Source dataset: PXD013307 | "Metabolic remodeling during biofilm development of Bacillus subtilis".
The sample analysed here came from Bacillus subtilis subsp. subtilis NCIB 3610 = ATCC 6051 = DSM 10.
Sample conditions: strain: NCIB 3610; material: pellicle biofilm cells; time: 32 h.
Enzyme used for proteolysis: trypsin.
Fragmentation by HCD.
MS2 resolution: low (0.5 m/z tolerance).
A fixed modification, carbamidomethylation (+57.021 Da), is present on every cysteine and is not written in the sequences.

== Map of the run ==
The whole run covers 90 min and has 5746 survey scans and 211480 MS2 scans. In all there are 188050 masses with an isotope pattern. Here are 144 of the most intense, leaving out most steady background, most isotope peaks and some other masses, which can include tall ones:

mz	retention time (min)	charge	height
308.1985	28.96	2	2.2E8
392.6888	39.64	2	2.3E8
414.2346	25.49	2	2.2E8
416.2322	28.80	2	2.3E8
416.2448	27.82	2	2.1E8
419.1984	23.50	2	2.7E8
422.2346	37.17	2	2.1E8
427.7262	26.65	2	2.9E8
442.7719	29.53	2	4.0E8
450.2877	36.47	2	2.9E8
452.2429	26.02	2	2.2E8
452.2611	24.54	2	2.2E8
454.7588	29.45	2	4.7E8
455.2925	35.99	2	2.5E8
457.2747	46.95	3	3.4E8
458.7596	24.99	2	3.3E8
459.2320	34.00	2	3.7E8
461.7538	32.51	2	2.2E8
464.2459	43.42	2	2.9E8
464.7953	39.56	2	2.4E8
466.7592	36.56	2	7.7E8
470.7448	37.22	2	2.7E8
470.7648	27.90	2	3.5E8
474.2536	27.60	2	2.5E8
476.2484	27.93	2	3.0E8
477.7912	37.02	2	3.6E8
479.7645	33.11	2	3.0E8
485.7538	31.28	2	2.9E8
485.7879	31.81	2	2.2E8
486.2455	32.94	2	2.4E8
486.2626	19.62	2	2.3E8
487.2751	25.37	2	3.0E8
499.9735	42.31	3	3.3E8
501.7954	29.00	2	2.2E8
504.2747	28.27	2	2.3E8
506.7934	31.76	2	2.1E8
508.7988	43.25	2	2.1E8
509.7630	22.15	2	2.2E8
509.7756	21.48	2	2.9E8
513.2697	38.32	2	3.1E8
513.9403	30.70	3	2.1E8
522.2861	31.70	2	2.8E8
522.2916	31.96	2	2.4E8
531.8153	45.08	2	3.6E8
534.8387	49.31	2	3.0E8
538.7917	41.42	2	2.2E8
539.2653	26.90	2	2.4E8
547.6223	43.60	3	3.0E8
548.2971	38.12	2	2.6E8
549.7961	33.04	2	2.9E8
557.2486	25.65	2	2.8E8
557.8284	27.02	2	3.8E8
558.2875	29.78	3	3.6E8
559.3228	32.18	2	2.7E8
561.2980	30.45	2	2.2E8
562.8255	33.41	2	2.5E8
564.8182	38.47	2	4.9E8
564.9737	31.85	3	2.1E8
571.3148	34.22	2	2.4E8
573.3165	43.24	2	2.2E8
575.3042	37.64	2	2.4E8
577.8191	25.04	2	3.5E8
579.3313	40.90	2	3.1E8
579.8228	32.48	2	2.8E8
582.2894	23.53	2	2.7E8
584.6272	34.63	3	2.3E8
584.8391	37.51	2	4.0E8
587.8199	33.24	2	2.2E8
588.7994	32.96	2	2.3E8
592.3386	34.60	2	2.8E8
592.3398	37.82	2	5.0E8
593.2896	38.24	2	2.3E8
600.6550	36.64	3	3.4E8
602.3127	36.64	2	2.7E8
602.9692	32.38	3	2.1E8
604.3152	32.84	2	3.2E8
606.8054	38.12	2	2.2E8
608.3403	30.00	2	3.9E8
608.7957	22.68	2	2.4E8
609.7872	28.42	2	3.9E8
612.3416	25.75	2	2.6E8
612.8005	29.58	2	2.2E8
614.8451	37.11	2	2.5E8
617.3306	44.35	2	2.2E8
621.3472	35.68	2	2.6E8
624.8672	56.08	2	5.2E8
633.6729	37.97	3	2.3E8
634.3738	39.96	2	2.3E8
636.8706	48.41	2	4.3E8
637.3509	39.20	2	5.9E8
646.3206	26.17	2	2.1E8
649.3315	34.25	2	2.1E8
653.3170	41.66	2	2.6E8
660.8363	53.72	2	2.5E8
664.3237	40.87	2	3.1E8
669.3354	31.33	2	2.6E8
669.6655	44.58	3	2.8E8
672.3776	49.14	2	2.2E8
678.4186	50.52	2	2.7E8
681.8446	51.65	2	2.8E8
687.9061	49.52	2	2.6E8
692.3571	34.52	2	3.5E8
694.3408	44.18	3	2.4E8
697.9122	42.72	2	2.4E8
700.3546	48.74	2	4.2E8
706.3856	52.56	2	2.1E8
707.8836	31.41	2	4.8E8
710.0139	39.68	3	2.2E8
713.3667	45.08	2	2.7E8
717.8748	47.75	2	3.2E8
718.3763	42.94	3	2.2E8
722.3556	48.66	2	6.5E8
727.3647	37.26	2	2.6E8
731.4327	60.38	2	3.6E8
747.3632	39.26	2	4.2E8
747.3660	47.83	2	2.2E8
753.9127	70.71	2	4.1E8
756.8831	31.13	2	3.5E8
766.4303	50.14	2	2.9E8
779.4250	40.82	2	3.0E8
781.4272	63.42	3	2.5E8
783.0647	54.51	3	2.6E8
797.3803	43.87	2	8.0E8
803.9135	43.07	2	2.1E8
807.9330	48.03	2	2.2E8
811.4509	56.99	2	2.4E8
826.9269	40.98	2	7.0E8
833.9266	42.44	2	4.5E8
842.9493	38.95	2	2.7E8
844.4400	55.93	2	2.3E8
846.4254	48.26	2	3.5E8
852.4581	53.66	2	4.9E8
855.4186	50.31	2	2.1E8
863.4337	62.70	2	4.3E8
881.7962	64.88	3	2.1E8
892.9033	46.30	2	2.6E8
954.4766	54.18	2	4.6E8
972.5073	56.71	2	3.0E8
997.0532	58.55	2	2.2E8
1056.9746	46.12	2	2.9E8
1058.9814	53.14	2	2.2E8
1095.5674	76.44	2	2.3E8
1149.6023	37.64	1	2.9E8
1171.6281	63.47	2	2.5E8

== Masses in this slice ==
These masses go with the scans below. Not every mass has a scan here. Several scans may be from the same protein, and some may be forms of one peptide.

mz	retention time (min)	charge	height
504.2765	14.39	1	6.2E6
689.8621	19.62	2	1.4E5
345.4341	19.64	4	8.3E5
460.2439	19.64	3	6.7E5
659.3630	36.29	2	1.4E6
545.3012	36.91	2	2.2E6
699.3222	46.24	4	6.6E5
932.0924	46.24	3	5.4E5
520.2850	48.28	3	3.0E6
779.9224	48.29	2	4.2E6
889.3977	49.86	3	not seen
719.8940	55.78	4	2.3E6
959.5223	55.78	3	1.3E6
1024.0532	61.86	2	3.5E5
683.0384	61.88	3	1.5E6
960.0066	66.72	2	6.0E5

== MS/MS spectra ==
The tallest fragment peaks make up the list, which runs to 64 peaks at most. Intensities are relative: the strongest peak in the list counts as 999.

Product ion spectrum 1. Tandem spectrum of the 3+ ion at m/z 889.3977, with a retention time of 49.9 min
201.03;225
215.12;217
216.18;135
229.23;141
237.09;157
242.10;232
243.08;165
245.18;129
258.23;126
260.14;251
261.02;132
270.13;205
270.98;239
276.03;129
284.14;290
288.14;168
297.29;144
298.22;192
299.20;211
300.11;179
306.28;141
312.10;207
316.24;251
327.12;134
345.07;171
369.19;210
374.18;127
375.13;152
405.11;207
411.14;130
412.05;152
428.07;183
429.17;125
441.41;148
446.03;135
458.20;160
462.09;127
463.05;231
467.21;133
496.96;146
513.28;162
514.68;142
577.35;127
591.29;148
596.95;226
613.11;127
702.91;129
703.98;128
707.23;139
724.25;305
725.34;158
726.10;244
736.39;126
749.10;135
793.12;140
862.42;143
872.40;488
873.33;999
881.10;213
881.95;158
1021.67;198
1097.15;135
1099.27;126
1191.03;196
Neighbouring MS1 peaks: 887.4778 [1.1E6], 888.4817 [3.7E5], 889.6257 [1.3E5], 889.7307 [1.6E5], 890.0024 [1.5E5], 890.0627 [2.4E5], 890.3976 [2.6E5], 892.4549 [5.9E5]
Fragment annotation: 375.13 y3 +AER | 724.25 y6 +SMM | 1097.15 y20^2 | 288.14 b2 +WT | 345.07 b3 +G | 793.12 b7 | 270.13 b2-H2O | 327.12 b3-H2O | 872.40 b8-H2O | 260.14 a2 | 725.34 y6 13C
Candidate peptides:
#1 WTGEDGFPAHVPFESGEVSMMAER (0.30)
Protein: RNA 2',3'-cyclic phosphodiesterase (ytlP, O34570), if the peptide is right

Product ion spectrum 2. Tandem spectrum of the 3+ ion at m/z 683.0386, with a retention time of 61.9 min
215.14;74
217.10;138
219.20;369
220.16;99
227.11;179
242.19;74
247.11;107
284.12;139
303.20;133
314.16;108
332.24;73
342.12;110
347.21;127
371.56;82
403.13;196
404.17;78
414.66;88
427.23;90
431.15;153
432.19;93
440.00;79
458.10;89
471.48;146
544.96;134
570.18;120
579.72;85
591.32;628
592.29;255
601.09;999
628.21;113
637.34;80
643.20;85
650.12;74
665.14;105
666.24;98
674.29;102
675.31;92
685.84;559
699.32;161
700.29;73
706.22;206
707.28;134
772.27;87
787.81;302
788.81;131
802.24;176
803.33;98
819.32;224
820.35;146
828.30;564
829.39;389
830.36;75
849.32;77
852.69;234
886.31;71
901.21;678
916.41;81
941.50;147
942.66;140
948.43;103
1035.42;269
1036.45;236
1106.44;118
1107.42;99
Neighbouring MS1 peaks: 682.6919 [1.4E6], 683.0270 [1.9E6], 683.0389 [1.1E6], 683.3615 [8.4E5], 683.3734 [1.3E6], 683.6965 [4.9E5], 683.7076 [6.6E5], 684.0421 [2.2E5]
Fragment annotation: 347.21 y3 +SIK | 591.32 y5 +PF | 706.22 y6 +D | 819.32 y7 +I | 948.43 y8 +E | 1035.42 y9 +S | 1106.44 y10 +A | 628.21 b6 | 699.32 b7 +A | 828.30 b8 +E | 414.66 b8^2 | 941.50 b9 +I | 471.48 b9^2 | 592.29 y5 13C | 700.29 b7 13C | 820.35 y7 13C | 829.39 b8 13C | 1107.42 y10 13C
Candidate peptides:
#1 KLEGSLAEIASEIDPFSIK (0.99)
Protein: RNA 2',3'-cyclic phosphodiesterase (ytlP, O34570)

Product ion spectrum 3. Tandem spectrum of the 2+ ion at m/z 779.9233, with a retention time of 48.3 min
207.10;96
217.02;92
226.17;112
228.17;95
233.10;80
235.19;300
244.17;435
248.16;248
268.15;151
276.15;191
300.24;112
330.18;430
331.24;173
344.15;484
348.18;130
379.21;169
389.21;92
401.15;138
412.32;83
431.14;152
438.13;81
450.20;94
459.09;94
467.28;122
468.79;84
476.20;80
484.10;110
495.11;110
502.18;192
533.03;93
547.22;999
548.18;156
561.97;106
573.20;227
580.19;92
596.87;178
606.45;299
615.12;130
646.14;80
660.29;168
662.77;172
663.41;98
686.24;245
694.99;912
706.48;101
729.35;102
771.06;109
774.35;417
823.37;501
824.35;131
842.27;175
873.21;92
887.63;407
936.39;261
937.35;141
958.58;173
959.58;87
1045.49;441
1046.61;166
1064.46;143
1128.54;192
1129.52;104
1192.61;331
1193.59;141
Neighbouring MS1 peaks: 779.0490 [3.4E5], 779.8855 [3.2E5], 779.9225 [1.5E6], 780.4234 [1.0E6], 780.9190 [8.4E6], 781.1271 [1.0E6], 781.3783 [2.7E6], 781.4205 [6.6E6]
Fragment annotation: 244.17 y2 +PK | 459.09 y4 +QS | 573.20 y5 +N | 686.24 y6 +L | 344.15 y6^2 | 823.37 y7 +H | 412.32 y7^2 | 936.39 y8 +I | 468.79 y8^2 | 1064.46 y9 +Q | 533.03 y9^2 | 662.77 y11^2 +LF | 706.48 y12^2 +S | 235.19 b2 +FS | 348.18 b3 +L | 495.11 b4 +F | 873.21 b7 +QIH | 226.17 y2-H2O | 217.02 b2-H2O | 330.18 b3-H2O | 207.10 a2 | 467.28 a4 | 771.06 precursor-H2O^2 | 824.35 y7 13C | 937.35 y8 13C
Candidate peptides:
#1 FSLFQIHLNQSPK (0.99)
Protein: RNA 2',3'-cyclic phosphodiesterase (ytlP, O34570)

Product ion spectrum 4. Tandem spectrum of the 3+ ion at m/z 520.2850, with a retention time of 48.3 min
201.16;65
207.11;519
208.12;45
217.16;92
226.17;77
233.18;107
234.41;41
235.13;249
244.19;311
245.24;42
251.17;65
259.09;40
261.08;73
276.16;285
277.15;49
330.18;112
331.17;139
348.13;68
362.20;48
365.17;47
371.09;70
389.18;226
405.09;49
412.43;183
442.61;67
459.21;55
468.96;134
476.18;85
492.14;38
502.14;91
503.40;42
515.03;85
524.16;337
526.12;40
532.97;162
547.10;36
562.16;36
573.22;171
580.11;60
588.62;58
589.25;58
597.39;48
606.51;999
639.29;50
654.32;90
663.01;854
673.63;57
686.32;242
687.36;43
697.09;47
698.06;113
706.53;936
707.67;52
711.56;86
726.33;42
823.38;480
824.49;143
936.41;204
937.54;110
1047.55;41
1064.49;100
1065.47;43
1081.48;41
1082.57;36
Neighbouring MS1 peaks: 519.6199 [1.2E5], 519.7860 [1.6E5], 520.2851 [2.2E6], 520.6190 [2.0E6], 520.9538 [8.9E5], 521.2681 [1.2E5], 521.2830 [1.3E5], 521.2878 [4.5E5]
Same neutral mass as scan 3, in a different charge state and at about the same time. Shared peaks include scan 3's y7, y7^2, y8, y8^2, y9, y9^2, y11^2 and y12^2.
Fragment annotation: 244.19 y2 +PK | 331.17 y3 +S | 459.21 y4 +Q | 573.22 y5 +N | 686.32 y6 +L | 823.38 y7 +H | 412.43 y7^2 | 936.41 y8 +I | 468.96 y8^2 | 1064.49 y9 +Q | 532.97 y9^2 | 606.51 y10^2 +F | 663.01 y11^2 +L | 706.53 y12^2 +S | 235.13 b2 +FS | 348.13 b3 +L | 226.17 y2-H2O | 330.18 b3-H2O | 207.11 a2 | 654.32 y11-NH3^2 or y11-H2O^2 | 698.06 b12-H2O^2 or y12-NH3^2 | 687.36 y6 13C | 824.49 y7 13C | 937.54 y8 13C | 1065.47 y9 13C
Candidate peptides:
#1 FSLFQIHLNQSPK (0.99)
Protein: RNA 2',3'-cyclic phosphodiesterase (ytlP, O34570)

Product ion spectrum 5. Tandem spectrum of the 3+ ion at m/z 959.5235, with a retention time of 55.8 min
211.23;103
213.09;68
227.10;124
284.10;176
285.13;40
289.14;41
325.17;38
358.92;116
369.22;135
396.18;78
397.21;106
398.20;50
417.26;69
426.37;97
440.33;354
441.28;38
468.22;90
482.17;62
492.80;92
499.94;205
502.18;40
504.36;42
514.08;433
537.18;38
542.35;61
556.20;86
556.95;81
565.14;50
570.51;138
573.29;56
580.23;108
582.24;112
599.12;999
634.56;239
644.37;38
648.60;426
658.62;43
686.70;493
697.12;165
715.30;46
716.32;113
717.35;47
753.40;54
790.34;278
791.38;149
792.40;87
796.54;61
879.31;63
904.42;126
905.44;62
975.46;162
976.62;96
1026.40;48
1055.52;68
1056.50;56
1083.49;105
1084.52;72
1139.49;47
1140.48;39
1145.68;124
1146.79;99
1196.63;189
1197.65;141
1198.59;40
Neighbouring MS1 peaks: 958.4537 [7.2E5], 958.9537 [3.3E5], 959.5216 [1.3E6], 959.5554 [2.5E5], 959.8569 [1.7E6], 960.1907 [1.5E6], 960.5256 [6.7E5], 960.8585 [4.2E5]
Fragment annotation: 289.14 y3 +AAK | 417.26 y4 +Q | 580.23 y5 +Y | 790.34 y7 +PI | 904.42 y8 +N | 975.46 y9 +A | 1145.68 y11 +GI | 573.29 y11^2 | 686.70 y13^2 +PE | 213.09 b2 +PD | 482.17 b4 +IR | 716.32 b6 +PH | 358.92 b6^2 | 879.31 b7 +Y | 440.33 b7^2 | 1026.40 b8 +F | 514.08 b8^2 | 1139.49 b9 +I | 570.51 b9^2 | 1196.63 b10 +G | 599.12 b10^2 | 648.60 b11^2 +V | 697.12 b12^2 +P | 753.40 b13^2 +I | 1083.49 b20-H2O^2 | 717.35 b6 13C | 905.44 y8 13C | 976.62 y9 13C | 1140.48 b9 13C | 1146.79 y11 13C | 1197.65 b10 13C
Candidate peptides:
#1 PDIRPHYFIGVPIPEGIANPIYQAAK (0.99)
Protein: RNA 2',3'-cyclic phosphodiesterase (ytlP, O34570)

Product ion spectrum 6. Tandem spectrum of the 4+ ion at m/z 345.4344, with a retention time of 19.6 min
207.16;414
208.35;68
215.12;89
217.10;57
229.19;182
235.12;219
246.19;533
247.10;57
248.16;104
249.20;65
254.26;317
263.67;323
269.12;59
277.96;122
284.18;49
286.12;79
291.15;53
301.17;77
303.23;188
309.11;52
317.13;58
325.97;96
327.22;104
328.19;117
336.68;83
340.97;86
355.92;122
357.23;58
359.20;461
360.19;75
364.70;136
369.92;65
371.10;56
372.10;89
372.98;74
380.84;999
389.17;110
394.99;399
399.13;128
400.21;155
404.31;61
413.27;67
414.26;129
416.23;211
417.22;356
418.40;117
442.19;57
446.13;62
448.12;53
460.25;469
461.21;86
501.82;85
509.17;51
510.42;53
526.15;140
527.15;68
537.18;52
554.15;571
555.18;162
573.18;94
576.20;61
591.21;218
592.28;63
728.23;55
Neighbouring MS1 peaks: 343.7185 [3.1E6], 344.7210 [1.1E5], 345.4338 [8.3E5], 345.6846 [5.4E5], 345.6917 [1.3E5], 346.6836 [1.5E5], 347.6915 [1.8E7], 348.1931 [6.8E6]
Fragment annotation: 246.19 y2 +AR | 359.20 y3 +L | 460.25 y4 +T | 591.21 y5 +M | 728.23 y6 +H | 364.70 y6^2 | 413.27 y7^2 +P | 254.26 b2 +RP | 417.22 b3 +Y | 554.15 b4 +H | 277.96 b4^2 | 394.99 b6^2 +PH | 263.67 b6^3 | 229.19 y2-NH3 | 399.13 b3-H2O | 400.21 b3-NH3 | 537.18 b4-NH3 | 501.82 b8-H2O^2 | 389.17 a3 | 360.19 y3 13C | 418.40 b3 13C | 461.21 y4 13C | 555.18 b4 13C | 592.28 y5 13C
Candidate peptides:
#1 RPYHPHMTLAR (0.99)
Protein: RNA 2',3'-cyclic phosphodiesterase (ytlP, O34570)

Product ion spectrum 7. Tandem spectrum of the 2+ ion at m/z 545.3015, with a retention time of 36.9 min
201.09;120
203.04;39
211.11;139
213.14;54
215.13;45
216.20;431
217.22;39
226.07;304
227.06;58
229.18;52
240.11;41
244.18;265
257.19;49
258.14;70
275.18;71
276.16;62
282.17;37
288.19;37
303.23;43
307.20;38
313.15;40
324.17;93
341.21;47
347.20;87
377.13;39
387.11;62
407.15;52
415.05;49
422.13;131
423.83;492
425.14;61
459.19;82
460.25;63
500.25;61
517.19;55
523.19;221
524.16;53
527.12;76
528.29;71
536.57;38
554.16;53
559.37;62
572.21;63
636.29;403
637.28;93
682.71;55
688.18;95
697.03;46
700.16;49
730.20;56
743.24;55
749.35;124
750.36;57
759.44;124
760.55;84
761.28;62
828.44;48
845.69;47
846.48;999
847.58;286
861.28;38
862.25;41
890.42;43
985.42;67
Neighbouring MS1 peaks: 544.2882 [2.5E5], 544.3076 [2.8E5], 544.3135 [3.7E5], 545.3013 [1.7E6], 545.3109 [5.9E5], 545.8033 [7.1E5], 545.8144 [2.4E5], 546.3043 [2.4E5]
Fragment annotation: 275.18 y2 +QK | 422.13 y3 +F | 523.19 y4 +T | 636.29 y5 +L | 749.35 y6 +I | 846.48 y7 +P | 423.83 y7^2 | 244.18 b2 +NE | 341.21 b3 +P | 257.19 y2-H2O | 258.14 y2-NH3 | 828.44 y7-H2O | 226.07 b2-H2O | 324.17 b3-NH3 | 216.20 a2 | 313.15 a3 | 524.16 y4 13C | 637.28 y5 13C | 750.36 y6 13C | 847.58 y7 13C
Candidate peptides:
#1 NEPILTFQK (0.99)
Protein: RNA 2',3'-cyclic phosphodiesterase (ytlP, O34570)

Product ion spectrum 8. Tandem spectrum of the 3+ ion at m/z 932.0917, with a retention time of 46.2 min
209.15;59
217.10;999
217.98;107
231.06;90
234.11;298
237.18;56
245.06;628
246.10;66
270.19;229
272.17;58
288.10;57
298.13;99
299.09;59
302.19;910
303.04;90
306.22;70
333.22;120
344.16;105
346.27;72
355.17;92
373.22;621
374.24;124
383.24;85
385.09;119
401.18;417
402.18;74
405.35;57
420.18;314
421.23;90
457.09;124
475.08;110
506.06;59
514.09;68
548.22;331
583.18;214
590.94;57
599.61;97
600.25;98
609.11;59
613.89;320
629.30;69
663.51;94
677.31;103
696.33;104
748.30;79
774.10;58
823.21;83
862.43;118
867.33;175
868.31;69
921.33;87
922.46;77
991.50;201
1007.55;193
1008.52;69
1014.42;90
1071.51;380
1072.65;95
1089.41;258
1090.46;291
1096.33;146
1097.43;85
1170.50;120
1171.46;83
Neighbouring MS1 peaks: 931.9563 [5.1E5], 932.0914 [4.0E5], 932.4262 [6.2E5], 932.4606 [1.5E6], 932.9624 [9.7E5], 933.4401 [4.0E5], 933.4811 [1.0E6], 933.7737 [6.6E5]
Fragment annotation: 506.06 y4 | 823.21 y7 +VSM | 1096.33 y10 +SGE | 237.18 b4^2 | 921.33 b8 | 1089.41 b10 +PA | 613.89 b11^2 +H | 663.51 b12^2 +V | 475.08 b13^3 +P | 991.50 y9-H2O | 298.13 b2-NH3 | 1071.51 b10-H2O | 1072.65 b10-H2O 13C | 1097.43 y10 13C
Candidate peptides:
#1 KWTGEDGFPAHVPFESGEVSMMAER (0.90)
Protein: RNA 2',3'-cyclic phosphodiesterase (ytlP, O34570)

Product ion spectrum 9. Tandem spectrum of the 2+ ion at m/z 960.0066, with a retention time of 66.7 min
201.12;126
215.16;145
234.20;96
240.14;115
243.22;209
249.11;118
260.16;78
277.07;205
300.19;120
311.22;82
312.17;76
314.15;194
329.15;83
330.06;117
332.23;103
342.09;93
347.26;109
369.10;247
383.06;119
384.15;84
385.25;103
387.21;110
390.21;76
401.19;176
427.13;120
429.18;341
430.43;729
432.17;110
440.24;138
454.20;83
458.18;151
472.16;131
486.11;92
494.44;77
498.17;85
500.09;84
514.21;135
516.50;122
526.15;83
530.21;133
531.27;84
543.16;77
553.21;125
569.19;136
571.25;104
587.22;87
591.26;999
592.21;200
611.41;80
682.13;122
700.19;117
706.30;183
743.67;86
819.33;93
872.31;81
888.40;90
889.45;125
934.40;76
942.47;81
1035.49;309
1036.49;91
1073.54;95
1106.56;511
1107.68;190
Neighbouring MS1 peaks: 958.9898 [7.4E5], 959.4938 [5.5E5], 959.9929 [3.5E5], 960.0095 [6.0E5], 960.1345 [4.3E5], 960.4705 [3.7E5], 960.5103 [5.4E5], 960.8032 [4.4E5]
Compared with scan 2, the neutral mass is about 128.10 Da lighter. Recurring here: scan 2's y3, y5, y6, y7, y9 and y10. Moved by the same mass: that scan's b6 to 500.09 (b5 here), b7 to 571.25 (b6 here), b8 to 700.19 (b7 here).
Fragment annotation: 260.16 y2 +IK | 347.26 y3 +S | 494.44 y4 +F | 591.26 y5 +P | 706.30 y6 +D | 819.33 y7 +I | 1035.49 y9 +SE | 1106.56 y10 +A | 300.19 b3 +LEG | 387.21 b4 +S | 500.09 b5 +L | 571.25 b6 +A | 700.19 b7 +E | 329.15 y3-H2O | 369.10 b4-H2O | 553.21 b6-H2O | 215.16 a2 | 472.16 a5 | 543.16 a6 | 243.22 b2 or y2-NH3 | 592.21 y5 13C | 1036.49 y9 13C | 1107.68 y10 13C
Candidate peptides:
#1 LEGSLAEIASEIDPFSIK (0.98)
Protein: RNA 2',3'-cyclic phosphodiesterase (ytlP, O34570)

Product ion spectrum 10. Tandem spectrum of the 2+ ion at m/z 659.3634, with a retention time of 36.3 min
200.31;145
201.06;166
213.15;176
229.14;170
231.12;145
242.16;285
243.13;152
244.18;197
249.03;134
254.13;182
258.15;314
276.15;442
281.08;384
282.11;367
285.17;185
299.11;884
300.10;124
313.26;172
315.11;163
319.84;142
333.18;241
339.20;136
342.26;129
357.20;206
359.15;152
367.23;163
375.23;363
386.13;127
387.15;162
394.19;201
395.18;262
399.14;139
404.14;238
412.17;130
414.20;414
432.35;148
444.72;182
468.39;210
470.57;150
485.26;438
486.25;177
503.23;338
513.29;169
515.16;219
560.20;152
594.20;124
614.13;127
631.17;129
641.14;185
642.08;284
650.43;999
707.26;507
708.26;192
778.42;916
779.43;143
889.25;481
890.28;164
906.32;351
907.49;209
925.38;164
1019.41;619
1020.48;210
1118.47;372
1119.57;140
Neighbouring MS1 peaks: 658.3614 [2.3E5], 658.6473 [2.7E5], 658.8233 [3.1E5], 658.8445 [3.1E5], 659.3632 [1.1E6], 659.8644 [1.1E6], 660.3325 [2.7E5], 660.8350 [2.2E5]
Fragment annotation: 276.15 y2 +EK | 375.23 y3 +V | 503.23 y4 +Q | 707.26 y6 +GF | 778.42 y7 +A | 906.32 y8 +Q | 1019.41 y9 +L | 1118.47 y10 +V | 299.11 b3 +QAV | 412.17 b4 +L | 357.20 y3-H2O | 281.08 b3-H2O | 394.19 b4-H2O | 395.18 b4-NH3 | 594.20 b6-NH3 | 925.38 b9-H2O | 708.26 y6 13C | 779.43 y7 13C | 907.49 y8 13C | 1020.48 y9 13C | 1119.57 y10 13C
Candidate peptides:
#1 QAVLQAGFQVEK (0.99)
Protein: RNA 2',3'-cyclic phosphodiesterase (ytlP, O34570)

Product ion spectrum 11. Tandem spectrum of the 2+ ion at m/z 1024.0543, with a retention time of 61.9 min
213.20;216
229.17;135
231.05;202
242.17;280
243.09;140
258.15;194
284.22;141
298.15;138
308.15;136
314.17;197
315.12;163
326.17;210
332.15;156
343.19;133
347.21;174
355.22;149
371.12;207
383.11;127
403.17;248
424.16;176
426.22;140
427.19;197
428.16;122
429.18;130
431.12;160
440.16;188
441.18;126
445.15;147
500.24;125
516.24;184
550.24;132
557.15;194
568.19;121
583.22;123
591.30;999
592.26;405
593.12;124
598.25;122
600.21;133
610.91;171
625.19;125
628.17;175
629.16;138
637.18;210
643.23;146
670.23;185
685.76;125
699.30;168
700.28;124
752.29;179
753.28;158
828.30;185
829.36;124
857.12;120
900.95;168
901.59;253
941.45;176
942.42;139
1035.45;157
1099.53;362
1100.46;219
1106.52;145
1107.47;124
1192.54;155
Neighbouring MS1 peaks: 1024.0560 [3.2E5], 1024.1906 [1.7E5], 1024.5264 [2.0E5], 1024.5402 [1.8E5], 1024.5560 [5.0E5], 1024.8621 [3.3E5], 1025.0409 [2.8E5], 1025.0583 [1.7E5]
Same neutral mass as scan 2, in a different charge state and at about the same time. The peaks in common include that scan's b6, b7, b8, b9, y3, y5, y9 and y10.
Fragment annotation: 347.21 y3 +SIK | 591.30 y5 +PF | 1035.45 y9 | 1106.52 y10 +A | 242.17 b2 +KL | 371.12 b3 +E | 428.16 b4 +G | 628.17 b6 +SL | 699.30 b7 +A | 828.30 b8 +E | 941.45 b9 +I | 1099.53 b11 +AS | 343.19 a3 | 600.21 a6 | 592.26 y5 13C | 829.36 b8 13C | 1100.46 b11 13C | 1107.47 y10 13C
Candidate peptides:
#1 KLEGSLAEIASEIDPFSIK (0.99)
Protein: RNA 2',3'-cyclic phosphodiesterase (ytlP, O34570)

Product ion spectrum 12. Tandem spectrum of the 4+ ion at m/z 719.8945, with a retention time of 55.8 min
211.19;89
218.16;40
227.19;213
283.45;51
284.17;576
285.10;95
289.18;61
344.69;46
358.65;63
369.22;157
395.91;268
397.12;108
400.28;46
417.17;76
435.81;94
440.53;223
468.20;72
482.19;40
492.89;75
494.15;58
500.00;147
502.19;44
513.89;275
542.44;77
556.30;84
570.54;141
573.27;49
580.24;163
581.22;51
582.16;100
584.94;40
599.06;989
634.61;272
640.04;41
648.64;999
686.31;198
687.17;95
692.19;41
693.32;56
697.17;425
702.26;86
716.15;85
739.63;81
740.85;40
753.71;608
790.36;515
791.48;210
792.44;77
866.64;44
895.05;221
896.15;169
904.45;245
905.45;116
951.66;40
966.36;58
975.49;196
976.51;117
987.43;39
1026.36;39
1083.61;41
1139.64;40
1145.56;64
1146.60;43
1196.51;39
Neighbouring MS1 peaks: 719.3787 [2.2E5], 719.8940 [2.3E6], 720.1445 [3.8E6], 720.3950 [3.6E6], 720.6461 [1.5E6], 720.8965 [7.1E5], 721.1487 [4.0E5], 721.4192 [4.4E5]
Same neutral mass as scan 5, at another charge and at about the same time. The peaks in common include that scan's y4, y5, y7, y8, y9, y11, y11^2 and y13^2.
Fragment annotation: 218.16 y2 +AK | 289.18 y3 +A | 417.17 y4 +Q | 580.24 y5 +Y | 693.32 y6 +I | 790.36 y7 +P | 395.91 y7^2 | 904.45 y8 +N | 975.49 y9 +A | 1145.56 y11 +GI | 573.27 y11^2 | 686.31 y13^2 +PE | 482.19 b4 | 716.15 b6 +PH | 358.65 b6^2 | 440.53 b7^2 +Y | 1026.36 b8 +F | 513.89 b8^2 | 1139.64 b9 +I | 570.54 b9^2 | 1196.51 b10 +G | 599.06 b10^2 | 648.64 b11^2 +V | 697.17 b12^2 +P | 753.71 b13^2 +I | 866.64 b15^2 +PE | 895.05 b16^2 +G | 951.66 b17^2 +I | 400.28 y4-NH3 | 1083.61 b20-H2O^2 | 581.22 y5 13C | 905.45 y8 13C | 976.51 y9 13C | 1146.60 y11 13C
Candidate peptides:
#1 PDIRPHYFIGVPIPEGIANPIYQAAK (0.99)
Protein: RNA 2',3'-cyclic phosphodiesterase (ytlP, O34570)

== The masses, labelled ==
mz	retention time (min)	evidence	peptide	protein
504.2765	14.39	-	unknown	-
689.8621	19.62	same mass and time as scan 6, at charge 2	RPYHPHMTLAR	ytlP
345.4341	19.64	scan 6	RPYHPHMTLAR	ytlP
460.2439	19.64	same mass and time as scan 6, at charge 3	RPYHPHMTLAR	ytlP
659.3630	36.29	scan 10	QAVLQAGFQVEK	ytlP
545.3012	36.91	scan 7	NEPILTFQK	ytlP
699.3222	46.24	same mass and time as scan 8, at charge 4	KWTGEDGFPAHVPFESGEVSMMAER	ytlP
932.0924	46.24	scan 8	KWTGEDGFPAHVPFESGEVSMMAER	ytlP
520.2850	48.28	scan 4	FSLFQIHLNQSPK	ytlP
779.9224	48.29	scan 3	FSLFQIHLNQSPK	ytlP
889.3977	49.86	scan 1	WTGEDGFPAHVPFESGEVSMMAER (only a guess)	ytlP, if the peptide is right
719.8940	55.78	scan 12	PDIRPHYFIGVPIPEGIANPIYQAAK	ytlP
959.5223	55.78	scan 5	PDIRPHYFIGVPIPEGIANPIYQAAK	ytlP
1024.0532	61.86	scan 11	KLEGSLAEIASEIDPFSIK	ytlP
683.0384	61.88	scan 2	KLEGSLAEIASEIDPFSIK	ytlP
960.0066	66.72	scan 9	LEGSLAEIASEIDPFSIK	ytlP

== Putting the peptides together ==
- Scans 2, 3, 4, 5, 6, 7, 8, 9, 10, 11 and 12: 8 peptides of RNA 2',3'-cyclic phosphodiesterase (ytlP, O34570). These scans cover residues 2-36, 60-78 and 113-173 of its 183 residues. Scan 1 may belong here too.